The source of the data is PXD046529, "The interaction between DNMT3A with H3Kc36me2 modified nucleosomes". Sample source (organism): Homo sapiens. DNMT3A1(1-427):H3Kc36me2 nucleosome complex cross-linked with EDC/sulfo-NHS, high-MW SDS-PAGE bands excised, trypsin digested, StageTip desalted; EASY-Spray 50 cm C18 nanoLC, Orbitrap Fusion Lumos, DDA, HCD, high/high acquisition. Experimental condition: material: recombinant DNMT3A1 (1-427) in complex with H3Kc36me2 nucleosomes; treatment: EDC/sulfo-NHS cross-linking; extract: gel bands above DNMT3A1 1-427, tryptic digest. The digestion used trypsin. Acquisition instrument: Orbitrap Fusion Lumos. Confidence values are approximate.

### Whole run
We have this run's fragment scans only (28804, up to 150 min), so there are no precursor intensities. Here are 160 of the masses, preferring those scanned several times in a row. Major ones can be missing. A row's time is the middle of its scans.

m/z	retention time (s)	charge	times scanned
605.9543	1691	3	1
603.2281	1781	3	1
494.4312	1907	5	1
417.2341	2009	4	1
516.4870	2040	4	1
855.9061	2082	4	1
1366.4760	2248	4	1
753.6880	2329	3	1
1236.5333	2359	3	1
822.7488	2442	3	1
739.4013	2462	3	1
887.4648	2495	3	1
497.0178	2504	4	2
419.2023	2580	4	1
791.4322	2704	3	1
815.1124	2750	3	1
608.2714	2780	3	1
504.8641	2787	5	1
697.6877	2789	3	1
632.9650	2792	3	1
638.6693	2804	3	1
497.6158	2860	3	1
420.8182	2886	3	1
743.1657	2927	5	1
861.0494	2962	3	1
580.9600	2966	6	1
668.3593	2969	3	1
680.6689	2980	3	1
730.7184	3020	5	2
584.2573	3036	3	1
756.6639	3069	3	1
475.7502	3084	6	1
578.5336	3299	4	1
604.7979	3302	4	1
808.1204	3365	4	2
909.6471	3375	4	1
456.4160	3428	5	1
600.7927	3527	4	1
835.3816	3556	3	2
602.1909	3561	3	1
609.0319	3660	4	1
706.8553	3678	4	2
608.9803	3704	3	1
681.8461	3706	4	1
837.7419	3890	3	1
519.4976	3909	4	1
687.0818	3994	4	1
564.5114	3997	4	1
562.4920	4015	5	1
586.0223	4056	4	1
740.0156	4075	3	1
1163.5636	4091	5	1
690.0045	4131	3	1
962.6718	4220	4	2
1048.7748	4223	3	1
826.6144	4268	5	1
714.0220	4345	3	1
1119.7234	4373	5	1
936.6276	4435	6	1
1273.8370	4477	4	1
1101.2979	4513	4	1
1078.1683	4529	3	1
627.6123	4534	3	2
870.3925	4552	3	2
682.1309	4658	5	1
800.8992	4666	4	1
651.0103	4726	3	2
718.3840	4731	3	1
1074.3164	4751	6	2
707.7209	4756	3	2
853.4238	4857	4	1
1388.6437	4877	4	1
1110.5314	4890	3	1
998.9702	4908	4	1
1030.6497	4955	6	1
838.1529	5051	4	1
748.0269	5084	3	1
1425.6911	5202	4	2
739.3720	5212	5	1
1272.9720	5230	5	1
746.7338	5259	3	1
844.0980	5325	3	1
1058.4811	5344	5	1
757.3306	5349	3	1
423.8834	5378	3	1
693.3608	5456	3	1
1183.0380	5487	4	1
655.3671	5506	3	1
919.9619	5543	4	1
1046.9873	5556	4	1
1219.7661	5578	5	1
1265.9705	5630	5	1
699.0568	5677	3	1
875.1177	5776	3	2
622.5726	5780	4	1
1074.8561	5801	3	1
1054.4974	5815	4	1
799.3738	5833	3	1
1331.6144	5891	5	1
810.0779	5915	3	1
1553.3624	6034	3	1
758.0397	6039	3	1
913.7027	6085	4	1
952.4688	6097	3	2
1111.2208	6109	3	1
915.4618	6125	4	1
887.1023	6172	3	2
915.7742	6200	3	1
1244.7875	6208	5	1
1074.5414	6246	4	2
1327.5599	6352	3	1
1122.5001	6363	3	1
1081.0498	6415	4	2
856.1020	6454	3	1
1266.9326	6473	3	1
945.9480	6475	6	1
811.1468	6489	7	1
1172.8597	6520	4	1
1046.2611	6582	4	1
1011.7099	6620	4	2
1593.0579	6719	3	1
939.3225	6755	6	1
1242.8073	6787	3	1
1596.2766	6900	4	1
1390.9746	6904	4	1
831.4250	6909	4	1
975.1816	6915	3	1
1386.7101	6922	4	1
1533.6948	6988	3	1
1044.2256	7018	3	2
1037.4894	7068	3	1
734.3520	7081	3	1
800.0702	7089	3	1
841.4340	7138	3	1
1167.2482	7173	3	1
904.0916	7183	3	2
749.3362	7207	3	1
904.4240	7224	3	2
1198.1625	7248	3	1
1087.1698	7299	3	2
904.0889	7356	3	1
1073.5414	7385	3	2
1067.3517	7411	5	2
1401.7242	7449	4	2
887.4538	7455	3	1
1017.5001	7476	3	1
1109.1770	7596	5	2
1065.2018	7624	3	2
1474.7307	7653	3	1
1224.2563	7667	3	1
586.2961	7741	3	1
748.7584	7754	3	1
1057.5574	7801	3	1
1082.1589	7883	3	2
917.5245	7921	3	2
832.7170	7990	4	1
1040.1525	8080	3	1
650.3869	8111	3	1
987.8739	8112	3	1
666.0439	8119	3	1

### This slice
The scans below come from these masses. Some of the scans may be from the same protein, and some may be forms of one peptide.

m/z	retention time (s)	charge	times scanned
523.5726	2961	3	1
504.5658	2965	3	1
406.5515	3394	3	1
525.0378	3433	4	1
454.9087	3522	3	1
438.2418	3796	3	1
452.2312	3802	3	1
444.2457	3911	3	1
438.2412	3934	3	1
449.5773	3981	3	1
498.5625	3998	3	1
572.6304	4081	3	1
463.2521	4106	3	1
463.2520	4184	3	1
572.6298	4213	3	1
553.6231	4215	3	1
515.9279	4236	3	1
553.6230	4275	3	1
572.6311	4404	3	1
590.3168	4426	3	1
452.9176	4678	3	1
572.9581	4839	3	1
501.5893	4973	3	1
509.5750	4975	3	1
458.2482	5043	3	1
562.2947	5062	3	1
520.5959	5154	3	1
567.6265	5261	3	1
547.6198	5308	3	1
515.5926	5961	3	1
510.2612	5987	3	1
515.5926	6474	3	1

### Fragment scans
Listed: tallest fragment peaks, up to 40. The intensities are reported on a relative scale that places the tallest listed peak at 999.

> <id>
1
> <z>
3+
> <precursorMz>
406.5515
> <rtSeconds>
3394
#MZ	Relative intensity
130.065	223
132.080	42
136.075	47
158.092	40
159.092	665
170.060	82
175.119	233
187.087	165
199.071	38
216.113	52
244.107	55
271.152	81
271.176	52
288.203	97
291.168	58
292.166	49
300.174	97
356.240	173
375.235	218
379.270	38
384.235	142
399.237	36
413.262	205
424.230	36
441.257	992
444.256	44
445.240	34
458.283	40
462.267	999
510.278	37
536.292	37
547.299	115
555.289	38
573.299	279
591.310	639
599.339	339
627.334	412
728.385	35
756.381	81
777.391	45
Hits:
* RGGLGWESSLR | 0.99
Labelled peaks: 158.092 -> y1-NH3, 159.092 -> Imm-W, 175.119 -> y1, 216.113 -> internal GW-CO, 244.107 -> internal GW, 271.152 -> b3, 271.176 -> y2-NH3, 288.203 -> y2, 356.240 -> a4, 375.235 -> y3, 384.235 -> b4, 413.262 -> a5, 424.230 -> b5-NH3, 441.257 -> b5, 444.256 -> y4-H2O, 445.240 -> y4-NH3, 462.267 -> y4, 573.299 -> y5-H2O, 591.310 -> y5, 599.339 -> a6, 627.334 -> b6, 728.385 -> a7, 756.381 -> b7, 777.391 -> y6

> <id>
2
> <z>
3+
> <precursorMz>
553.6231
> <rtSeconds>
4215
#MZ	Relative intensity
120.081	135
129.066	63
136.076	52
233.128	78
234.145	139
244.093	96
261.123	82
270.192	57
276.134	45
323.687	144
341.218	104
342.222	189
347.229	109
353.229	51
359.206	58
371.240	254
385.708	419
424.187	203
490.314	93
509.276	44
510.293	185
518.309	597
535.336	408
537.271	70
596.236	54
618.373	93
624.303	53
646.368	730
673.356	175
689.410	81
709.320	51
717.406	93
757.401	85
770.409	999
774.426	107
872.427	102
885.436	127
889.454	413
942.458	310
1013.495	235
Hits:
* RLTFQAGDPYYISK | 0.99
Labelled peaks: 120.081 -> Imm-F, 129.066 -> internal AG, 136.076 -> Imm-Y, 233.128 -> internal PY-CO, 234.145 -> y2, 244.093 -> internal AGD, 261.123 -> internal PY, 270.192 -> b2, 276.134 -> internal FQ, 323.687 -> b5++, 347.229 -> y3, 353.229 -> b3-H2O, 359.206 -> b6++, 371.240 -> b3, 385.708 -> y6++, 424.187 -> internal PYY, 490.314 -> a4, 510.293 -> y4, 518.309 -> b4, 537.271 -> internal PYYI, 618.373 -> a5, 624.303 -> internal PYYIS, 646.368 -> b5, 673.356 -> y5, 689.410 -> a6, 717.406 -> b6, 757.401 -> b7-NH3, 770.409 -> y6, 774.426 -> b7, 872.427 -> b8-NH3, 885.436 -> y7, 889.454 -> b8, 942.458 -> y8, 1013.495 -> y9

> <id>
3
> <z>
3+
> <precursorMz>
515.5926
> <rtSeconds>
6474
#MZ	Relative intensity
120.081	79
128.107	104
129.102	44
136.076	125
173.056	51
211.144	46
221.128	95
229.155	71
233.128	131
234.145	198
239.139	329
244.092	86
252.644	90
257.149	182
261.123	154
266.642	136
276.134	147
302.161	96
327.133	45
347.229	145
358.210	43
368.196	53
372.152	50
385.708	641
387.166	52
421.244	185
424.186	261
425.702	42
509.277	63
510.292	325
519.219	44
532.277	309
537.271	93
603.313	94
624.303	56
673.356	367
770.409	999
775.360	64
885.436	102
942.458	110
Relative to scan 2, the neutral mass is about 114.09 Da lighter. The peaks in common include that scan's y2, y3, y4, y5, y6, y6++, y7 and y8. Shifted by that mass: scan 2's b3 to 257.149 (b2 here), b5 to 532.277 (b4 here), b6 to 603.313 (b5 here), b8 to 775.360 (b7 here).
Hits:
* (ac)-LTFQAGDPYYISK | 0.85
* something else | 0.15
Labelled peaks: 120.081 -> Imm-F, 128.107 -> a1, 129.102 -> y1-H2O, 136.076 -> Imm-Y, 173.056 -> internal GD, 229.155 -> a2, 233.128 -> internal PY-CO, 234.145 -> y2, 239.139 -> b2-H2O, 244.092 -> internal AGD, 257.149 -> b2, 261.123 -> internal PY, 276.134 -> internal FQ, 327.133 -> internal YY, 347.229 -> y3, 372.152 -> internal QAGD, 385.708 -> y6++, 424.186 -> internal PYY, 510.292 -> y4, 532.277 -> b4, 537.271 -> internal PYYI, 603.313 -> b5, 624.303 -> internal PYYIS, 673.356 -> y5, 770.409 -> y6, 775.360 -> b7, 885.436 -> y7, 942.458 -> y8

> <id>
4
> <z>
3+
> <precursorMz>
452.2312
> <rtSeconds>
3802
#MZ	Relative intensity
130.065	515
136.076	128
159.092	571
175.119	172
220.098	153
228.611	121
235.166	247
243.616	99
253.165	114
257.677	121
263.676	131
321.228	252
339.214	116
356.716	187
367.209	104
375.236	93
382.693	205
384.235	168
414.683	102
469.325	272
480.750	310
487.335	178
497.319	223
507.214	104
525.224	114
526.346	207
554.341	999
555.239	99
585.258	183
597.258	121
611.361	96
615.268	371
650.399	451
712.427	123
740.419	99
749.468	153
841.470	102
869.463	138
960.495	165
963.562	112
Hits: not identified

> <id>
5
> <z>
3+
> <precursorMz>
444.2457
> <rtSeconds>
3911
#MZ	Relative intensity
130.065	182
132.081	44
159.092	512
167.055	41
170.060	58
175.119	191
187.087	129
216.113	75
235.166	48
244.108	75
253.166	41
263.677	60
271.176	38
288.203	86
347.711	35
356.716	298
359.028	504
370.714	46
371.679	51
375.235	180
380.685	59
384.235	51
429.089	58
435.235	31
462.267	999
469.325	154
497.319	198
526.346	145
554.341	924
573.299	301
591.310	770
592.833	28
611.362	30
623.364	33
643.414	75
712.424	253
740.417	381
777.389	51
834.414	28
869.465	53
Compared with scan 1, this peptide measures about 113.08 Da heavier. The peaks in common include that scan's y1, y2, y3, y4, y5 and y6. Moved by the same mass: that scan's b3 to 384.235 (b4 here), b4 to 497.319 (b5 here), b5 to 554.341 (b6 here), b6 to 740.417 (b7 here), b7 to 869.465 (b8 here).
Hits:
* LRGGLGWESSLR | 0.99
Labelled peaks: 159.092 -> Imm-W, 175.119 -> y1, 216.113 -> internal GW-CO, 244.108 -> internal GW, 253.166 -> b2-NH3, 271.176 -> y2-NH3, 288.203 -> y2, 370.714 -> b7++, 375.235 -> y3, 380.685 -> y6-NH3++, 384.235 -> b4, 435.235 -> b8++, 462.267 -> y4, 469.325 -> a5, 497.319 -> b5, 526.346 -> a6, 554.341 -> b6, 573.299 -> y5-H2O, 591.310 -> y5, 712.424 -> a7, 740.417 -> b7, 777.389 -> y6, 834.414 -> y7, 869.465 -> b8

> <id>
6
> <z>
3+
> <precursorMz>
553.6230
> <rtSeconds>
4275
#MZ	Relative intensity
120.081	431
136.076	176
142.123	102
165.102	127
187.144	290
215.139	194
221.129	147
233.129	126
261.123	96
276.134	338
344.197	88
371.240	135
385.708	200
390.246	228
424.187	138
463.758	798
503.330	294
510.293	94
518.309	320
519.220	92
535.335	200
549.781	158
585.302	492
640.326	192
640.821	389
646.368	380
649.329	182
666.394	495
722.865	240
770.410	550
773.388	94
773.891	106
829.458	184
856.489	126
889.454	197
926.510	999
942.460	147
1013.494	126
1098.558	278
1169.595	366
Hits:
* LTFQAGDPYYISKR | 0.99
Labelled peaks: 120.081 -> Imm-F, 136.076 -> Imm-Y, 187.144 -> a2, 215.139 -> b2, 233.129 -> internal PY-CO, 261.123 -> internal PY, 276.134 -> internal FQ, 344.197 -> b3-H2O, 390.246 -> y3, 424.187 -> internal PYY, 463.758 -> y7++, 503.330 -> y4, 549.781 -> y9++, 585.302 -> y10++, 640.326 -> y11-H2O++, 640.821 -> y11-NH3++, 649.329 -> y11++, 666.394 -> y5, 722.865 -> y12++, 773.388 -> y13++, 773.891 -> y13++ 13C, 829.458 -> y6, 926.510 -> y7, 1098.558 -> y9, 1169.595 -> y10

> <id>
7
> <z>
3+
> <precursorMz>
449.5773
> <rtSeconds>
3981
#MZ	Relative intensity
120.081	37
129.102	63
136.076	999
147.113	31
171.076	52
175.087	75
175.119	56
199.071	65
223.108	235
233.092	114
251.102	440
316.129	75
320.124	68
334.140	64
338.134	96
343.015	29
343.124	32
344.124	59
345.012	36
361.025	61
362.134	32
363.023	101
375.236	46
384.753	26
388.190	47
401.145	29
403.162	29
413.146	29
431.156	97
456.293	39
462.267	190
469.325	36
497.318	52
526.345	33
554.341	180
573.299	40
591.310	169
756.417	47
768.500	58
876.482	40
Compared with scan 5, the neutral mass is about 15.99 Da heavier. Recurring here: that scan's b5, b6, y1, y3, y4 and y5. Shifted by that mass: scan 5's b7 to 756.417.
Hits:
* LRGGLGW(ox)ESSLR | 0.90
Labelled peaks: 175.119 -> y1, 375.236 -> y3, 388.190 -> y6-H2O++, 462.267 -> y4, 469.325 -> a5, 497.318 -> b5, 526.345 -> a6, 554.341 -> b6, 573.299 -> y5-H2O, 591.310 -> y5, 756.417 -> b7

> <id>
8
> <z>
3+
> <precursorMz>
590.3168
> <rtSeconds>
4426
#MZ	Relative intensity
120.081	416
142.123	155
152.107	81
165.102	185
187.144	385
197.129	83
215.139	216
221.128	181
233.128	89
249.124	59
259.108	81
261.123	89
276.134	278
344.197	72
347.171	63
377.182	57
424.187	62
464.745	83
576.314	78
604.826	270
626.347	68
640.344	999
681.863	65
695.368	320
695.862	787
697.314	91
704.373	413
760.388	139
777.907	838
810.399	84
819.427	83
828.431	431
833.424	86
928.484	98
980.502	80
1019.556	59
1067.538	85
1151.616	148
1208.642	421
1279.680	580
Hits:
* LTFQAGDPYYIS(-h2o)KRK | 0.20
* LTFQAGD(-h2o)PYYISKRK | 0.15
* something else | 0.65
Same sequence; the site is what is uncertain.
Labelled peaks, taking the likeliest candidate: 120.081 -> Imm-F, 187.144 -> a2, 197.129 -> b2-H2O, 215.139 -> b2, 221.128 -> internal TF-CO, 233.128 -> internal PY-CO, 249.124 -> internal TF, 261.123 -> internal PY, 276.134 -> internal FQ, 344.197 -> b3-H2O, 347.171 -> internal FQA, 377.182 -> internal TFQ, 424.187 -> internal PYY, 576.314 -> y9++, 604.826 -> y10++, 640.344 -> y11++, 695.368 -> y12-H2O++, 695.862 -> y12-NH3++, 704.373 -> y12++, 777.907 -> y13++, 819.427 -> y14-H2O++, 828.431 -> y14++, 1151.616 -> y9, 1208.642 -> y10, 1279.680 -> y11

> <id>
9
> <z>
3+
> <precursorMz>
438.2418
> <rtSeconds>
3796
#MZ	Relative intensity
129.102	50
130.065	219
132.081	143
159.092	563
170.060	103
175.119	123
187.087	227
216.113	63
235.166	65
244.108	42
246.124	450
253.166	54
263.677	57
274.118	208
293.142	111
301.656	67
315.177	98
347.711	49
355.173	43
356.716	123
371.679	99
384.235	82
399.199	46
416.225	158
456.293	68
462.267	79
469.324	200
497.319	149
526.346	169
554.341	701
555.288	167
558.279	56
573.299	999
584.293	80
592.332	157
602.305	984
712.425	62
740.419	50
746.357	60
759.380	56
Hits:
* LRGGLGWE(-h2o)SSLR | 0.35
* something else | 0.65
Labelled peaks: 159.092 -> Imm-W, 175.119 -> y1, 216.113 -> internal GW-CO, 244.108 -> internal GW, 253.166 -> b2-NH3, 371.679 -> y6-NH3++, 384.235 -> b4, 462.267 -> y4, 469.324 -> a5, 497.319 -> b5, 526.346 -> a6, 554.341 -> b6, 555.288 -> y5-H2O, 573.299 -> y5, 712.425 -> a7, 740.419 -> b7, 759.380 -> y6

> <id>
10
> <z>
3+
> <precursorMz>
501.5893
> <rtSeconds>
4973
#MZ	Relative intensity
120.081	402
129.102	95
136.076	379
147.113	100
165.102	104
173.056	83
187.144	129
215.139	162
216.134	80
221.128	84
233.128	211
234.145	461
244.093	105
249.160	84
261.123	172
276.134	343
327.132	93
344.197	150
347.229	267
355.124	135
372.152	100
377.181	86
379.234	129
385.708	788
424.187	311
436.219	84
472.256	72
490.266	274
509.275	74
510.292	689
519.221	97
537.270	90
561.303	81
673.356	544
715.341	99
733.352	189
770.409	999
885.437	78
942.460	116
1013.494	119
Relative to scan 3, the neutral mass is about 42.01 Da lighter. Shared peaks include that scan's y2, y3, y4, y5, y6, y6++, y7 and y8. Shifted by that mass: that scan's b2 to 215.139, b4 to 490.266, b5 to 561.303, b7 to 733.352.
Hits:
* LTFQAGDPYYISK | 0.99
Labelled peaks: 120.081 -> Imm-F, 129.102 -> y1-H2O, 136.076 -> Imm-Y, 147.113 -> y1, 173.056 -> internal GD, 187.144 -> a2, 215.139 -> b2, 216.134 -> y2-H2O, 233.128 -> internal PY-CO, 234.145 -> y2, 244.093 -> internal AGD, 261.123 -> internal PY, 276.134 -> internal FQ, 327.132 -> internal YY, 344.197 -> b3-H2O, 347.229 -> y3, 372.152 -> internal QAGD, 377.181 -> internal TFQ, 385.708 -> y6++, 424.187 -> internal PYY, 472.256 -> b4-H2O, 490.266 -> b4, 510.292 -> y4, 537.270 -> internal PYYI, 561.303 -> b5, 673.356 -> y5, 715.341 -> b7-H2O, 733.352 -> b7, 770.409 -> y6, 885.437 -> y7, 942.460 -> y8, 1013.494 -> y9

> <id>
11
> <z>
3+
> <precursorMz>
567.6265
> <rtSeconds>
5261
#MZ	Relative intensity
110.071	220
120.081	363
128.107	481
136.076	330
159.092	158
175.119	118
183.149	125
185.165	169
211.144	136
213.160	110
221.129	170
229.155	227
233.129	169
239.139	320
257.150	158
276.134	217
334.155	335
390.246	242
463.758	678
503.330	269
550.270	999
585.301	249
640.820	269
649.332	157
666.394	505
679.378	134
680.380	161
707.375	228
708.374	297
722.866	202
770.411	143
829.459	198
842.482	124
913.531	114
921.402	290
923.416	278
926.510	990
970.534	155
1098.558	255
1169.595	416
Against scan 6, this peptide measures about 42.01 Da heavier. The peaks in common include that scan's y6, y7, y7++, y9, y10, y10++, y11++ and y12++. Moved by the same mass: that scan's b2 to 257.150.
Hits:
* (ac)-LTFQAGDPYYISKR | 0.85
* something else | 0.15
Labelled peaks: 120.081 -> Imm-F, 128.107 -> a1, 136.076 -> Imm-Y, 175.119 -> y1, 229.155 -> a2, 239.139 -> b2-H2O, 257.150 -> b2, 276.134 -> internal FQ, 390.246 -> y3, 463.758 -> y7++, 503.330 -> y4, 585.301 -> y10++, 640.820 -> y11-NH3++, 649.332 -> y11++, 666.394 -> y5, 722.866 -> y12++, 829.459 -> y6, 926.510 -> y7, 1098.558 -> y9, 1169.595 -> y10

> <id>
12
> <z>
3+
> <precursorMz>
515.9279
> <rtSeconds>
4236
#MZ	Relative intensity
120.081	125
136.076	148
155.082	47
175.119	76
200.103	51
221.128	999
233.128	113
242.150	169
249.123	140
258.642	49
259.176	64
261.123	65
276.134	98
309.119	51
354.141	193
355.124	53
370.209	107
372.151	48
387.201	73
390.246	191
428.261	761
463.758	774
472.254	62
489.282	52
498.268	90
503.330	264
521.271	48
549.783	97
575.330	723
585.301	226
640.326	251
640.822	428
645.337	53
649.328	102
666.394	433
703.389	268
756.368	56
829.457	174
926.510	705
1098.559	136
Against scan 6, the neutral mass is about 113.09 Da lighter. The peaks in common include that scan's y5, y6, y7, y7++, y9, y9++, y10++ and y11++.
Hits:
* TFQAGDPYYISKR | 0.99
Labelled peaks: 120.081 -> Imm-F, 136.076 -> Imm-Y, 175.119 -> y1, 200.103 -> internal QA, 221.128 -> a2, 233.128 -> internal PY-CO, 249.123 -> b2, 261.123 -> internal PY, 276.134 -> internal FQ, 372.151 -> internal QAGD, 390.246 -> y3, 463.758 -> y7++, 503.330 -> y4, 521.271 -> y8++, 549.783 -> y9++, 585.301 -> y10++, 640.326 -> y11-H2O++, 640.822 -> y11-NH3++, 649.328 -> y11++, 666.394 -> y5, 829.457 -> y6, 926.510 -> y7, 1098.559 -> y9

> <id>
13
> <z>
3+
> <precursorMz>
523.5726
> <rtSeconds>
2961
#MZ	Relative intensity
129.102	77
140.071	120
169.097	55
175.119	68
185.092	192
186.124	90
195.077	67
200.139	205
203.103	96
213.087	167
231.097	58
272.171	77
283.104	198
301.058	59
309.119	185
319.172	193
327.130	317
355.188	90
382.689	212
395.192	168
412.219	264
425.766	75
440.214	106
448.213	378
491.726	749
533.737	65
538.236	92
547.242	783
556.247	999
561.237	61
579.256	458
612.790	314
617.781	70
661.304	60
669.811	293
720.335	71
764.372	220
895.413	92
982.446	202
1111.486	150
Hits:
* ETNIESMK(cam)MEGSR | 0.90
Labelled peaks: 175.119 -> y1, 203.103 -> a2, 213.087 -> b2-H2O, 231.097 -> b2, 319.172 -> y3, 327.130 -> b3-H2O, 382.689 -> y6++, 440.214 -> b4-H2O, 448.213 -> y4, 491.726 -> y8++, 547.242 -> y9-H2O++, 556.247 -> y9++, 579.256 -> y5, 612.790 -> y10++, 661.304 -> y11-NH3++, 669.811 -> y11++, 720.335 -> y12++, 764.372 -> y6, 895.413 -> y7, 982.446 -> y8, 1111.486 -> y9

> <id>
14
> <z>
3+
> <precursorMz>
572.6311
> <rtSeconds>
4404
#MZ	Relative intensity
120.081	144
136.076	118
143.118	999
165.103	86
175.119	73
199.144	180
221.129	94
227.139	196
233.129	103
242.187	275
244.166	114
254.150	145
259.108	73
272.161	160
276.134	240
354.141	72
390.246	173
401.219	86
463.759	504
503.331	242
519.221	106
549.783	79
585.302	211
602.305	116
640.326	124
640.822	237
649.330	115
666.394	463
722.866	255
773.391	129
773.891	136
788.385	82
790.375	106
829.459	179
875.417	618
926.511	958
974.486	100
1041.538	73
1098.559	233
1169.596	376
Compared with scan 6, this peptide measures about 57.02 Da heavier. The peaks in common include scan 6's y7++, y9, y9++, y10, y10++, y11++, y12++ and y13++. Shifted by that mass: scan 6's b2 to 272.161.
Hits:
* (cam)-LTFQAGDPYYISKR | 0.85
* something else | 0.15
Labelled peaks: 120.081 -> Imm-F, 136.076 -> Imm-Y, 143.118 -> a1, 175.119 -> y1, 244.166 -> a2, 254.150 -> b2-H2O, 272.161 -> b2, 276.134 -> internal FQ, 390.246 -> y3, 401.219 -> b3-H2O, 463.759 -> y7++, 503.331 -> y4, 549.783 -> y9++, 585.302 -> y10++, 640.326 -> y11-H2O++, 640.822 -> y11-NH3++, 649.330 -> y11++, 666.394 -> y5, 722.866 -> y12++, 773.391 -> y13++, 773.891 -> y13++ 13C, 790.375 -> b7, 829.459 -> y6, 926.511 -> y7, 1041.538 -> y8, 1098.559 -> y9, 1169.596 -> y10

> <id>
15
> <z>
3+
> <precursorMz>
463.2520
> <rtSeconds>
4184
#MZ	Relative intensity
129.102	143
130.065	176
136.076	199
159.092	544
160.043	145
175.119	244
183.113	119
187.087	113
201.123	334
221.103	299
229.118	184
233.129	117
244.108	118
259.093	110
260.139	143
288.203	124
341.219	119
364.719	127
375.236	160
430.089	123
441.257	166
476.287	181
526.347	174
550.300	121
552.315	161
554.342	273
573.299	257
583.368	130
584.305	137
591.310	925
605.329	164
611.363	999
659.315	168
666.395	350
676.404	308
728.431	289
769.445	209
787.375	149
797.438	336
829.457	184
Relative to scan 5, this peptide measures about 57.02 Da heavier. Recurring here: scan 5's y1, y2, y3 and y5. Shifted by that mass: that scan's b4 to 441.257, b5 to 554.342, b6 to 611.363, b7 to 797.438.
Hits:
* (cam)-LRGGLGWESSLR | 0.70
* something else | 0.30
Labelled peaks: 159.092 -> Imm-W, 175.119 -> y1, 183.113 -> internal SL-H2O, 201.123 -> internal SL, 244.108 -> internal GW, 288.203 -> y2, 375.236 -> y3, 441.257 -> b4, 526.347 -> a5, 554.342 -> b5, 573.299 -> y5-H2O, 583.368 -> a6, 591.310 -> y5, 611.363 -> b6, 769.445 -> a7, 797.438 -> b7

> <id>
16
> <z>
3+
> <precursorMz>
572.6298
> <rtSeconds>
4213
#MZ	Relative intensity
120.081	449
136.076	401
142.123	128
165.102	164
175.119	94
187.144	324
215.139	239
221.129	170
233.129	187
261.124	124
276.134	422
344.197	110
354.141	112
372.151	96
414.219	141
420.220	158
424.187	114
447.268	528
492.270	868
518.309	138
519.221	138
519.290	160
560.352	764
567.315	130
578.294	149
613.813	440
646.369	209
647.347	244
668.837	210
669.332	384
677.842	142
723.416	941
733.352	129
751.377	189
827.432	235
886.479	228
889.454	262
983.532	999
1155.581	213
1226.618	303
Against scan 6, this peptide measures about 57.02 Da heavier. Shared peaks include that scan's b2. Moved by the same mass: scan 6's y3 to 447.268, y4 to 560.352, y5 to 723.416, y6 to 886.479, y7 to 983.532.
Hits:
* LTFQAGDPYYISK(cam)R | 0.75
* something else | 0.25
Labelled peaks: 120.081 -> Imm-F, 136.076 -> Imm-Y, 175.119 -> y1, 187.144 -> a2, 215.139 -> b2, 233.129 -> internal PY-CO, 261.124 -> internal PY, 276.134 -> internal FQ, 344.197 -> b3-H2O, 372.151 -> internal QAGD, 424.187 -> internal PYY, 447.268 -> y3, 492.270 -> y7++, 560.352 -> y4, 578.294 -> y9++, 613.813 -> y10++, 668.837 -> y11-H2O++, 669.332 -> y11-NH3++, 677.842 -> y11++, 723.416 -> y5, 733.352 -> b7, 751.377 -> y12++, 886.479 -> y6, 983.532 -> y7, 1155.581 -> y9, 1226.618 -> y10

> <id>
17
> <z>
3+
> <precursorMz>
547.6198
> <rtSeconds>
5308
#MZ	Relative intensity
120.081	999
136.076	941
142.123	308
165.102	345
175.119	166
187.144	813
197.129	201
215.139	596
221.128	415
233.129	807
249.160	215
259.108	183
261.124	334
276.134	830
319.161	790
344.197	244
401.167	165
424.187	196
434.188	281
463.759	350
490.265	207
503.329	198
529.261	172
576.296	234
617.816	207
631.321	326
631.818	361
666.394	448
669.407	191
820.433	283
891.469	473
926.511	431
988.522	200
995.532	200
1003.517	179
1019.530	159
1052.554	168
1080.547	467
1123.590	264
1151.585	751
Against scan 6, this peptide measures about 18.01 Da lighter. Recurring here: scan 6's b2, y4, y5, y7 and y7++. Moved by the same mass, divided by the ion's charge: that scan's y9 to 1080.547, y10 to 1151.585, y10++ to 576.296.
Hits:
* LTFQAGD(-h2o)PYYISKR | 0.90
Labelled peaks: 120.081 -> Imm-F, 136.076 -> Imm-Y, 175.119 -> y1, 187.144 -> a2, 197.129 -> b2-H2O, 215.139 -> b2, 233.129 -> internal PY-CO, 261.124 -> internal PY, 276.134 -> internal FQ, 344.197 -> b3-H2O, 424.187 -> internal PYY, 463.759 -> y7++, 490.265 -> b4, 503.329 -> y4, 576.296 -> y10++, 631.321 -> y11-H2O++, 631.818 -> y11-NH3++, 666.394 -> y5, 926.511 -> y7, 1080.547 -> y9, 1151.585 -> y10

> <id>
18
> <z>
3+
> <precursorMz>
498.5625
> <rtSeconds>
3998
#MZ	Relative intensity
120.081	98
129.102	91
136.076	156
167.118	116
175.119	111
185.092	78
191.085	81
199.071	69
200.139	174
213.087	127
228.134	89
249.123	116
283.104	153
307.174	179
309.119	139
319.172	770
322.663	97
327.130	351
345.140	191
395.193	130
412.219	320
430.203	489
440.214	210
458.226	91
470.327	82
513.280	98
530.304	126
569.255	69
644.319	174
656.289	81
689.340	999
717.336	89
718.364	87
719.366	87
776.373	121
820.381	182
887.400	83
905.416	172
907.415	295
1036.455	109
Against scan 13, the neutral mass is about 75.03 Da lighter. The peaks in common include that scan's y1 and y3. Shifted by that mass: that scan's y6 to 689.340, y7 to 820.381, y8 to 907.415, y9 to 1036.455.
Hits:
* ETNIESMKME(-h2o)GSR | 0.85
* something else | 0.15
Labelled peaks: 175.119 -> y1, 200.139 -> internal NI-CO, 213.087 -> b2-H2O, 228.134 -> internal NI, 319.172 -> y3, 327.130 -> b3-H2O, 345.140 -> b3, 430.203 -> y4, 440.214 -> b4-H2O, 458.226 -> b4, 569.255 -> b5-H2O, 656.289 -> b6-H2O, 689.340 -> y6, 820.381 -> y7, 907.415 -> y8, 1036.455 -> y9

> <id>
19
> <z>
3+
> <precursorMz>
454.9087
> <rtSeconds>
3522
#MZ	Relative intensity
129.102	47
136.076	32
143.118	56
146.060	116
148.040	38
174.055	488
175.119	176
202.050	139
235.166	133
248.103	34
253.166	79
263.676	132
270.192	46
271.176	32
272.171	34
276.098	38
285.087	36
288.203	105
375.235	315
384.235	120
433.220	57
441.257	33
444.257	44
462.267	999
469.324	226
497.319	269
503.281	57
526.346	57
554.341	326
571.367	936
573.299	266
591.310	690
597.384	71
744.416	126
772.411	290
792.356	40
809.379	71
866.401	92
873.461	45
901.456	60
Against scan 5, the neutral mass is about 31.99 Da heavier. Recurring here: that scan's b4, b5, b6, y1, y2, y3, y4 and y5. Shifted by that mass: scan 5's b7 to 772.411, b8 to 901.456, y6 to 809.379, y7 to 866.401.
Hits:
* LRGGLGW(diox)ESSLR | 0.90
Labelled peaks: 175.119 -> y1, 248.103 -> internal GW(diox)-CO, 253.166 -> b2-NH3, 270.192 -> b2, 271.176 -> y2-NH3, 276.098 -> internal GW(diox), 288.203 -> y2, 375.235 -> y3, 384.235 -> b4, 444.257 -> y4-H2O, 462.267 -> y4, 469.324 -> a5, 497.319 -> b5, 526.346 -> a6, 554.341 -> b6, 573.299 -> y5-H2O, 591.310 -> y5, 744.416 -> a7, 772.411 -> b7, 792.356 -> y6-NH3, 809.379 -> y6, 866.401 -> y7, 873.461 -> a8, 901.456 -> b8

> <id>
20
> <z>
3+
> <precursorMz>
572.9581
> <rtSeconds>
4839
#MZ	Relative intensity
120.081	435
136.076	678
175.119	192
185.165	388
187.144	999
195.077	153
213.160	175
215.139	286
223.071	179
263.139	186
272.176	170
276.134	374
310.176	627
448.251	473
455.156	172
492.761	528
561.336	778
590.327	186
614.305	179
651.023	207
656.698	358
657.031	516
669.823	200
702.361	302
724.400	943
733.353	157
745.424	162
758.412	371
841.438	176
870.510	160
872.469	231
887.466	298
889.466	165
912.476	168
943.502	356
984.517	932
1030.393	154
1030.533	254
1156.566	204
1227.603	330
Compared with scan 6, this peptide measures about 58.01 Da heavier. Recurring here: scan 6's b2. Shifted by that mass: scan 6's y3 to 448.251, y4 to 561.336, y5 to 724.400, y6 to 887.466, y7 to 984.517.
Hits:
* LTFQAGDPYYISK(cm)R | 0.75
* something else | 0.25
Labelled peaks: 120.081 -> Imm-F, 136.076 -> Imm-Y, 175.119 -> y1, 187.144 -> a2, 215.139 -> b2, 276.134 -> internal FQ, 448.251 -> y3, 492.761 -> y7++, 561.336 -> y4, 614.305 -> y10++, 669.823 -> y11-NH3++, 724.400 -> y5, 733.353 -> b7, 887.466 -> y6, 984.517 -> y7, 1156.566 -> y9, 1227.603 -> y10

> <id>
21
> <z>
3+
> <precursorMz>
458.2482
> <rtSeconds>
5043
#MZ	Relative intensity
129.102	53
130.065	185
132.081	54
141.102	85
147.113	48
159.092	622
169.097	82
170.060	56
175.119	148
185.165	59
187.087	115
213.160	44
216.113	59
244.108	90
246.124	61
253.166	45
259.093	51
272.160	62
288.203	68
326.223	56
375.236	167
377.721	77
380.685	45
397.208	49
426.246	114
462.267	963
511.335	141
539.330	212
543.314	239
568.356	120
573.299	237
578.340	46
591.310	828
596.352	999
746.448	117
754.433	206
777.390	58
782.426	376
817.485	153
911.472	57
Against scan 5, the neutral mass is about 42.01 Da heavier. Shared peaks include that scan's y1, y2, y3, y4, y5 and y6. Shifted by that mass: that scan's b4 to 426.246, b5 to 539.330, b6 to 596.352, b7 to 782.426, b8 to 911.472.
Hits:
* (ac)-LRGGLGWESSLR | 0.65
* something else | 0.35
Labelled peaks: 159.092 -> Imm-W, 175.119 -> y1, 216.113 -> internal GW-CO, 244.108 -> internal GW, 288.203 -> y2, 375.236 -> y3, 380.685 -> y6-NH3++, 426.246 -> b4, 462.267 -> y4, 511.335 -> a5, 539.330 -> b5, 568.356 -> a6, 573.299 -> y5-H2O, 578.340 -> b6-H2O, 591.310 -> y5, 596.352 -> b6, 754.433 -> a7, 777.390 -> y6, 782.426 -> b7, 911.472 -> b8

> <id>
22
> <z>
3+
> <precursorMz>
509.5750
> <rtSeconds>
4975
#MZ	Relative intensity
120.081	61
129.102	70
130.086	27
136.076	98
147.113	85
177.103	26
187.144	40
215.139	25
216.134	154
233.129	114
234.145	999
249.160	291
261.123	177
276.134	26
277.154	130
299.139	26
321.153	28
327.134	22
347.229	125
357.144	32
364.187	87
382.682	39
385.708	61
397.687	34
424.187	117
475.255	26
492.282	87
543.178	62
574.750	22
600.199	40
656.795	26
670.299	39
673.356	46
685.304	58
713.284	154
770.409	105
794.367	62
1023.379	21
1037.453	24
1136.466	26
Relative to scan 10, this peptide measures about 23.96 Da heavier. Recurring here: scan 10's b2, y1, y2, y3, y5, y6 and y6++. Shifted by that mass: scan 10's y9 to 1037.453.
Hits:
* LTFQAGDPYYISK with an aluminium ion in place of three protons (+23.958 Da) (unlocalised) | 0.90
Labelled peaks: 120.081 -> Imm-F, 129.102 -> y1-H2O, 130.086 -> y1-NH3, 136.076 -> Imm-Y, 147.113 -> y1, 187.144 -> a2, 215.139 -> b2, 216.134 -> y2-H2O, 233.129 -> internal PY-CO, 234.145 -> y2, 249.160 -> internal YI-CO, 261.123 -> internal PY, 276.134 -> internal FQ, 277.154 -> internal YI, 299.139 -> internal YY-CO, 327.134 -> internal YY, 347.229 -> y3, 364.187 -> internal YIS, 385.708 -> y6++, 424.187 -> internal PYY, 492.282 -> y4-H2O, 574.750 -> y10-NH3++, 656.795 -> y11++, 673.356 -> y5, 770.409 -> y6, 1037.453 -> y9

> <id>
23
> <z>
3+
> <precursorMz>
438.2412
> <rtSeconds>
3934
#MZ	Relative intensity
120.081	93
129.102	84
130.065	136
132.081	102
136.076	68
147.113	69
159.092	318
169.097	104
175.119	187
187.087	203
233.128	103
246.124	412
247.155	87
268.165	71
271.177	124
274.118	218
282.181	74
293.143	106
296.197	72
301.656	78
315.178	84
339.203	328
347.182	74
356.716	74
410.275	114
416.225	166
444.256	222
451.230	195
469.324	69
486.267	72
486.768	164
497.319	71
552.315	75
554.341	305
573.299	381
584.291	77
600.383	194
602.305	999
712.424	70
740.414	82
Hits:
* LRGGLGWES(-h2o)SLR | 0.20
* LRGGLGWESS(-h2o)LR | 0.20
* something else | 0.60
Same sequence; the site is what is uncertain.
Labelled peaks, taking the likeliest candidate: 159.092 -> Imm-W, 175.119 -> y1, 271.177 -> y2-NH3, 444.256 -> y4, 469.324 -> a5, 497.319 -> b5, 554.341 -> b6, 573.299 -> y5, 712.424 -> a7, 740.414 -> b7

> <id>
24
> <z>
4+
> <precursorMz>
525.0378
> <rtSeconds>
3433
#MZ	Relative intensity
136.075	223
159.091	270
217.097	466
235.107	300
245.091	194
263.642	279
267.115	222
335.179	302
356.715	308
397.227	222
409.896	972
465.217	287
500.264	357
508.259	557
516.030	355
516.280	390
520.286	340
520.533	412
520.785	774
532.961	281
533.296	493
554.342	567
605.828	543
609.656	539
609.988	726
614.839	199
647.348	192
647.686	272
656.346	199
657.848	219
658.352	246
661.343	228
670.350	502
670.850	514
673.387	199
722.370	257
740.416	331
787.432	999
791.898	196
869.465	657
Hits:
* LRGGLGWESSLRQRPMPR as its M+1 isotope | 0.45
* something else | 0.55
Labelled peaks: 159.091 -> Imm-W, 409.896 -> y10+++, 500.264 -> y4, 520.286 -> precursor-H2O++++, 520.533 -> precursor-NH3++++, 520.785 -> precursor-NH3++++ 13C, 532.961 -> b14+++, 533.296 -> b14+++ 13C, 554.342 -> b6, 605.828 -> y10-NH3++, 609.656 -> y16+++, 609.988 -> y16+++ 13C, 670.350 -> y11-NH3++, 670.850 -> y11-NH3++ 13C, 740.416 -> b7, 791.898 -> y13-NH3++, 869.465 -> b8

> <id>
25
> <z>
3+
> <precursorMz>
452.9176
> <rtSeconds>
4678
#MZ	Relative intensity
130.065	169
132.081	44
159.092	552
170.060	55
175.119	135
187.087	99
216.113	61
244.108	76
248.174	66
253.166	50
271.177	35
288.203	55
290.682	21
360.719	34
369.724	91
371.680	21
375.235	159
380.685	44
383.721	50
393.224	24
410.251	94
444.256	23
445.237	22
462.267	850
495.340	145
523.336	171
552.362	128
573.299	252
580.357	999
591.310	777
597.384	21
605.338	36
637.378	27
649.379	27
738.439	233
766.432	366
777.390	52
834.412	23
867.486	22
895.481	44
Relative to scan 5, this peptide measures about 26.02 Da heavier. Shared peaks include scan 5's y1, y2, y3, y4, y5, y6 and y7. Moved by the same mass, divided by the ion's charge: scan 5's b4 to 410.251, b5 to 523.336, b6 to 580.357, b7 to 766.432, b7++ to 383.721.
Hits:
* (+26)-LRGGLGWESSLR | 0.60
* something else | 0.40
Labelled peaks: 159.092 -> Imm-W, 175.119 -> y1, 216.113 -> internal GW-CO, 244.108 -> internal GW, 253.166 -> b5-H2O++, 271.177 -> y2-NH3, 288.203 -> y2, 290.682 -> b6++, 375.235 -> y3, 380.685 -> y6-NH3++, 383.721 -> b7++, 393.224 -> b4-NH3, 410.251 -> b4, 444.256 -> y4-H2O, 445.237 -> y4-NH3, 462.267 -> y4, 495.340 -> a5, 523.336 -> b5, 552.362 -> a6, 573.299 -> y5-H2O, 580.357 -> b6, 591.310 -> y5, 738.439 -> a7, 766.432 -> b7, 777.390 -> y6, 834.412 -> y7, 867.486 -> a8, 895.481 -> b8

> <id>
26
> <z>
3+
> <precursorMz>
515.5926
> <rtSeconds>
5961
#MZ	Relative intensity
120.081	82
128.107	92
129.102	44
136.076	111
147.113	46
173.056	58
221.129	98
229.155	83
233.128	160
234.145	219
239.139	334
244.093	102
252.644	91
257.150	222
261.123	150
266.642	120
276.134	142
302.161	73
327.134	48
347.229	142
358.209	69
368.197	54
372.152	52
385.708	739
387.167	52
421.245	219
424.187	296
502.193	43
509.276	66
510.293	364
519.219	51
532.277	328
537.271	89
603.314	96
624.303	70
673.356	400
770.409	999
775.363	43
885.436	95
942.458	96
Same precursor as scan 3, but 9 min earlier. Shared peaks include that scan's y2, y3, y4, y5, y6, y6++, y7 and y8.
Hits:
* (ac)-LTFQAGDPYYISK | 0.85
* something else | 0.15
Labelled peaks: 120.081 -> Imm-F, 128.107 -> a1, 129.102 -> y1-H2O, 136.076 -> Imm-Y, 147.113 -> y1, 173.056 -> internal GD, 229.155 -> a2, 233.128 -> internal PY-CO, 234.145 -> y2, 239.139 -> b2-H2O, 244.093 -> internal AGD, 257.150 -> b2, 261.123 -> internal PY, 276.134 -> internal FQ, 327.134 -> internal YY, 347.229 -> y3, 372.152 -> internal QAGD, 385.708 -> y6++, 424.187 -> internal PYY, 510.293 -> y4, 532.277 -> b4, 537.271 -> internal PYYI, 603.314 -> b5, 624.303 -> internal PYYIS, 673.356 -> y5, 770.409 -> y6, 775.363 -> b7, 885.436 -> y7, 942.458 -> y8

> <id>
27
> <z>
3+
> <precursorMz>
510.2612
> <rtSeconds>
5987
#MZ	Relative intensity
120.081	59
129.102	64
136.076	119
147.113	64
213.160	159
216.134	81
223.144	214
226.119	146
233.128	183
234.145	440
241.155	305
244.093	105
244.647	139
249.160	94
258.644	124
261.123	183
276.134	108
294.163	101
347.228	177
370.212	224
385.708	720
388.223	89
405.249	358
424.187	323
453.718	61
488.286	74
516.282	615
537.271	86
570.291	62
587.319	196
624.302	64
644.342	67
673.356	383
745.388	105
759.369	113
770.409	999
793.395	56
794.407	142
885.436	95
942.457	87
Against scan 10, this peptide measures about 26.02 Da heavier. Recurring here: scan 10's y1, y2, y3, y5, y6, y6++, y7 and y8. Moved by the same mass: scan 10's b2 to 241.155, b4 to 516.282, b5 to 587.319, b7 to 759.369.
Hits:
* (+26)-LTFQAGDPYYISK | 0.90
Labelled peaks: 120.081 -> Imm-F, 129.102 -> y1-H2O, 136.076 -> Imm-Y, 147.113 -> y1, 213.160 -> a2, 216.134 -> y2-H2O, 223.144 -> b2-H2O, 233.128 -> internal PY-CO, 234.145 -> y2, 241.155 -> b2, 244.093 -> internal AGD, 261.123 -> internal PY, 276.134 -> internal FQ, 347.228 -> y3, 370.212 -> b3-H2O, 385.708 -> y6++, 388.223 -> b3, 424.187 -> internal PYY, 488.286 -> a4, 516.282 -> b4, 537.271 -> internal PYYI, 570.291 -> b5-NH3, 587.319 -> b5, 624.302 -> internal PYYIS, 644.342 -> b6, 673.356 -> y5, 759.369 -> b7, 770.409 -> y6, 885.436 -> y7, 942.457 -> y8

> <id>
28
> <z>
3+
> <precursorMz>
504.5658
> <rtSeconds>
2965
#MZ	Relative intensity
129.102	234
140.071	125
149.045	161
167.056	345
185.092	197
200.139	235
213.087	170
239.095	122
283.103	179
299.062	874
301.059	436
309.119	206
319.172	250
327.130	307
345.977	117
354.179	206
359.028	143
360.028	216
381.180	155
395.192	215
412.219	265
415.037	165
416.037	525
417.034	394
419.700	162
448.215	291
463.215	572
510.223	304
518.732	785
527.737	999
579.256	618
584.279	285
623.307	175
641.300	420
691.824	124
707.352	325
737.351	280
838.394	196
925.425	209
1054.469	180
Against scan 13, this peptide measures about 57.02 Da lighter. Recurring here: that scan's y3, y4 and y5. Shifted by that mass, divided by the ion's charge: scan 13's y6 to 707.352, y6++ to 354.179, y7 to 838.394, y8 to 925.425, y8++ to 463.215.
Hits:
* ETNIESMKMEGSR | 0.99
Labelled peaks: 213.087 -> b2-H2O, 319.172 -> y3, 327.130 -> b3-H2O, 354.179 -> y6++, 419.700 -> y7++, 448.215 -> y4, 463.215 -> y8++, 518.732 -> y9-H2O++, 527.737 -> y9++, 579.256 -> y5, 584.279 -> y10++, 641.300 -> y11++, 691.824 -> y12++, 707.352 -> y6, 838.394 -> y7, 925.425 -> y8, 1054.469 -> y9

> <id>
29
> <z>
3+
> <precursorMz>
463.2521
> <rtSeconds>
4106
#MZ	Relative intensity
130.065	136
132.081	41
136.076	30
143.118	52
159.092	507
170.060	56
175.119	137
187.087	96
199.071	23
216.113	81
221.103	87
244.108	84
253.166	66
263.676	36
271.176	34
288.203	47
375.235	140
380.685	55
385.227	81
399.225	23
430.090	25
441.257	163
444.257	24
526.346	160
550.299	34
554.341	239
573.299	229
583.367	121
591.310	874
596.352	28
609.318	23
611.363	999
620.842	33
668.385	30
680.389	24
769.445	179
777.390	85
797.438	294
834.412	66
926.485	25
Against scan 5, the neutral mass is about 57.02 Da heavier. Shared peaks include scan 5's y1, y2, y3, y5, y6 and y7. Moved by the same mass, divided by the ion's charge: that scan's b4 to 441.257, b5 to 554.341, b6 to 611.363, b7 to 797.438, b7++ to 399.225.
Hits:
* (cam)-LRGGLGWESSLR | 0.80
* something else | 0.20
Labelled peaks: 143.118 -> a1, 159.092 -> Imm-W, 175.119 -> y1, 216.113 -> internal GW-CO, 244.108 -> internal GW, 271.176 -> y2-NH3, 288.203 -> y2, 375.235 -> y3, 380.685 -> y6-NH3++, 399.225 -> b7++, 441.257 -> b4, 444.257 -> y4-H2O, 526.346 -> a5, 554.341 -> b5, 573.299 -> y5-H2O, 583.367 -> a6, 591.310 -> y5, 609.318 -> y11++, 611.363 -> b6, 769.445 -> a7, 777.390 -> y6, 797.438 -> b7, 834.412 -> y7, 926.485 -> b8

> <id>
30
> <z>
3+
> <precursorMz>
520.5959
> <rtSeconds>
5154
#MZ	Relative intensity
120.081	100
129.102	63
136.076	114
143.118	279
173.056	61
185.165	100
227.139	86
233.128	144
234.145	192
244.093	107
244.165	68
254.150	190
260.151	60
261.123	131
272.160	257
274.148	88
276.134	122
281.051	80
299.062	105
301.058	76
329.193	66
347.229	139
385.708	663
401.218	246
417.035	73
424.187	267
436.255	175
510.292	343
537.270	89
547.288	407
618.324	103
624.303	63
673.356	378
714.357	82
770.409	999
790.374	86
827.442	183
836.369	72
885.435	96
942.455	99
Against scan 10, this peptide measures about 57.02 Da heavier. The peaks in common include scan 10's y2, y3, y4, y5, y6, y6++, y7 and y8. Moved by the same mass: that scan's b2 to 272.160, b4 to 547.288, b5 to 618.324, b7 to 790.374.
Hits:
* (cam)-LTFQAGDPYYISK | 0.75
* something else | 0.25
Labelled peaks: 120.081 -> Imm-F, 129.102 -> y1-H2O, 136.076 -> Imm-Y, 143.118 -> a1, 173.056 -> internal GD, 233.128 -> internal PY-CO, 234.145 -> y2, 244.093 -> internal AGD, 244.165 -> a2, 254.150 -> b2-H2O, 261.123 -> internal PY, 272.160 -> b2, 276.134 -> internal FQ, 347.229 -> y3, 385.708 -> y6++, 401.218 -> b3-H2O, 424.187 -> internal PYY, 510.292 -> y4, 537.270 -> internal PYYI, 547.288 -> b4, 618.324 -> b5, 624.303 -> internal PYYIS, 673.356 -> y5, 770.409 -> y6, 790.374 -> b7, 885.435 -> y7, 942.455 -> y8

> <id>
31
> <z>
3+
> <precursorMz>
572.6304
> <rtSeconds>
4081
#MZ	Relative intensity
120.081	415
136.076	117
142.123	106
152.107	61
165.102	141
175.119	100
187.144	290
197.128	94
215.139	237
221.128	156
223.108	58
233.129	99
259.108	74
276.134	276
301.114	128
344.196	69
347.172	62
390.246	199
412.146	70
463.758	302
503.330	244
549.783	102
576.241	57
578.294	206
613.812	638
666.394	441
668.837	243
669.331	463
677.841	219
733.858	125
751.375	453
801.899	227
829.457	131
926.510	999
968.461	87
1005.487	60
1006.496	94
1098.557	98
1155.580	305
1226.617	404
The same precursor as scan 14, but 5 min earlier. A modification may sit on another residue here, which would move the fragments between the two sites. The peaks in common include that scan's y1, y3, y4, y5, y6, y7 and y7++.
Hits:
* LTFQAGD(cam)PYYISKR | 0.90
Labelled peaks: 120.081 -> Imm-F, 136.076 -> Imm-Y, 175.119 -> y1, 187.144 -> a2, 197.128 -> b2-H2O, 215.139 -> b2, 276.134 -> internal FQ, 301.114 -> internal AGD(cam), 344.196 -> b3-H2O, 347.172 -> internal FQA, 390.246 -> y3, 463.758 -> y7++, 503.330 -> y4, 549.783 -> y8++, 578.294 -> y9++, 613.812 -> y10++, 666.394 -> y5, 668.837 -> y11-H2O++, 669.331 -> y11-NH3++, 677.841 -> y11++, 751.375 -> y12++, 801.899 -> y13++, 829.457 -> y6, 926.510 -> y7, 1098.557 -> y8, 1155.580 -> y9, 1226.617 -> y10

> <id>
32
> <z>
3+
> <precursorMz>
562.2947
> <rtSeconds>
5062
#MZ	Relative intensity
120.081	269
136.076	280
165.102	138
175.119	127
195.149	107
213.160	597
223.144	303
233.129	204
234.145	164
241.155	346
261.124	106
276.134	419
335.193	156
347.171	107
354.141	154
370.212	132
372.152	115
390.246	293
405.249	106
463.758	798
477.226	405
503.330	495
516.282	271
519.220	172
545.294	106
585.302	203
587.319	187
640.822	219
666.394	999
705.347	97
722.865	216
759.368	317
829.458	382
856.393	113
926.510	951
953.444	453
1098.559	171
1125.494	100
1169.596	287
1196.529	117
Relative to scan 6, the neutral mass is about 26.02 Da heavier. Shared peaks include scan 6's y5, y6, y7, y7++, y9, y10, y10++ and y12++. Shifted by that mass: that scan's b2 to 241.155.
Hits:
* (+26)-LTFQAGDPYYISKR | 0.90
Labelled peaks: 120.081 -> Imm-F, 136.076 -> Imm-Y, 175.119 -> y1, 213.160 -> a2, 223.144 -> b2-H2O, 233.129 -> internal PY-CO, 241.155 -> b2, 261.124 -> internal PY, 276.134 -> internal FQ, 347.171 -> internal FQA, 370.212 -> b3-H2O, 372.152 -> internal QAGD, 390.246 -> y3, 463.758 -> y7++, 503.330 -> y4, 516.282 -> b4, 585.302 -> y10++, 587.319 -> b5, 640.822 -> y11-NH3++, 666.394 -> y5, 722.865 -> y12++, 759.368 -> b7, 829.458 -> y6, 926.510 -> y7, 1098.559 -> y9, 1169.596 -> y10

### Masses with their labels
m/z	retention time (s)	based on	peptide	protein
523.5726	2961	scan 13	ETNIESMK(cam)MEGSR	DNMT3A
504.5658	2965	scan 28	ETNIESMKMEGSR	DNMT3A
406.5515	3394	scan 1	RGGLGWESSLR	DNMT3A
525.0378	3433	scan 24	LRGGLGWESSLRQRPMPR as its M+1 isotope (only a guess)	DNMT3A, if the peptide is right
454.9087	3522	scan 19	LRGGLGW(diox)ESSLR	DNMT3A
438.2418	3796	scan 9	LRGGLGWE(-h2o)SSLR (only a guess)	DNMT3A, if the peptide is right
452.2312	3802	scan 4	unassigned	-
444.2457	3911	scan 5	LRGGLGWESSLR	DNMT3A
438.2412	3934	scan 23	LRGGLGWES(-h2o)SLR (only a guess)	DNMT3A, if the peptide is right
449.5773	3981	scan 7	LRGGLGW(ox)ESSLR	DNMT3A
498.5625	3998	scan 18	ETNIESMKME(-h2o)GSR	DNMT3A
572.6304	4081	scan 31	LTFQAGD(cam)PYYISKR	DNMT3A
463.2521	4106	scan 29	(cam)-LRGGLGWESSLR (uncertain)	DNMT3A, if the peptide is right
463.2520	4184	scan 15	(cam)-LRGGLGWESSLR (uncertain)	DNMT3A, if the peptide is right
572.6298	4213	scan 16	LTFQAGDPYYISK(cam)R (uncertain)	DNMT3A, if the peptide is right
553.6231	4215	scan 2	RLTFQAGDPYYISK	DNMT3A
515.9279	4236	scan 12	TFQAGDPYYISKR	DNMT3A
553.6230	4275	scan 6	LTFQAGDPYYISKR	DNMT3A
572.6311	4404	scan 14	(cam)-LTFQAGDPYYISKR	DNMT3A
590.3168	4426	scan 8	LTFQAGDPYYIS(-h2o)KRK (only a guess)	DNMT3A, if the peptide is right
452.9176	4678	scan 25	(+26)-LRGGLGWESSLR (uncertain)	DNMT3A, if the peptide is right
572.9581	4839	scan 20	LTFQAGDPYYISK(cm)R (uncertain)	DNMT3A, if the peptide is right
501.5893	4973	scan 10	LTFQAGDPYYISK	DNMT3A
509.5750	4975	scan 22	LTFQAGDPYYISK, carrying an aluminium ion in place of three protons (+23.958 Da) at an undetermined site	DNMT3A
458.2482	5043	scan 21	(ac)-LRGGLGWESSLR (uncertain)	DNMT3A, if the peptide is right
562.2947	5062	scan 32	(+26)-LTFQAGDPYYISKR	DNMT3A
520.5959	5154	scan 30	(cam)-LTFQAGDPYYISK (uncertain)	DNMT3A, if the peptide is right
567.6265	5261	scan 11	(ac)-LTFQAGDPYYISKR	DNMT3A
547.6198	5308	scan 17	LTFQAGD(-h2o)PYYISKR	DNMT3A
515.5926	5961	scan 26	(ac)-LTFQAGDPYYISK	DNMT3A
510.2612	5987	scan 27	(+26)-LTFQAGDPYYISK	DNMT3A
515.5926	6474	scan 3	(ac)-LTFQAGDPYYISK	DNMT3A

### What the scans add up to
- Scans 1, 2, 3, 5, 6, 7, 10, 11, 12, 13, 14, 17, 18, 19, 22, 26, 27, 28, 31 and 32: 7 peptides of DNA (cytosine-5)-methyltransferase 3A (DNMT3A, Q9Y6K1). These scans cover residues 155-167, 170-181 and 187-201 of its 912 residues. Scans 8, 9, 15, 16, 20, 21, 23, 24, 25, 29 and 30 may belong here too.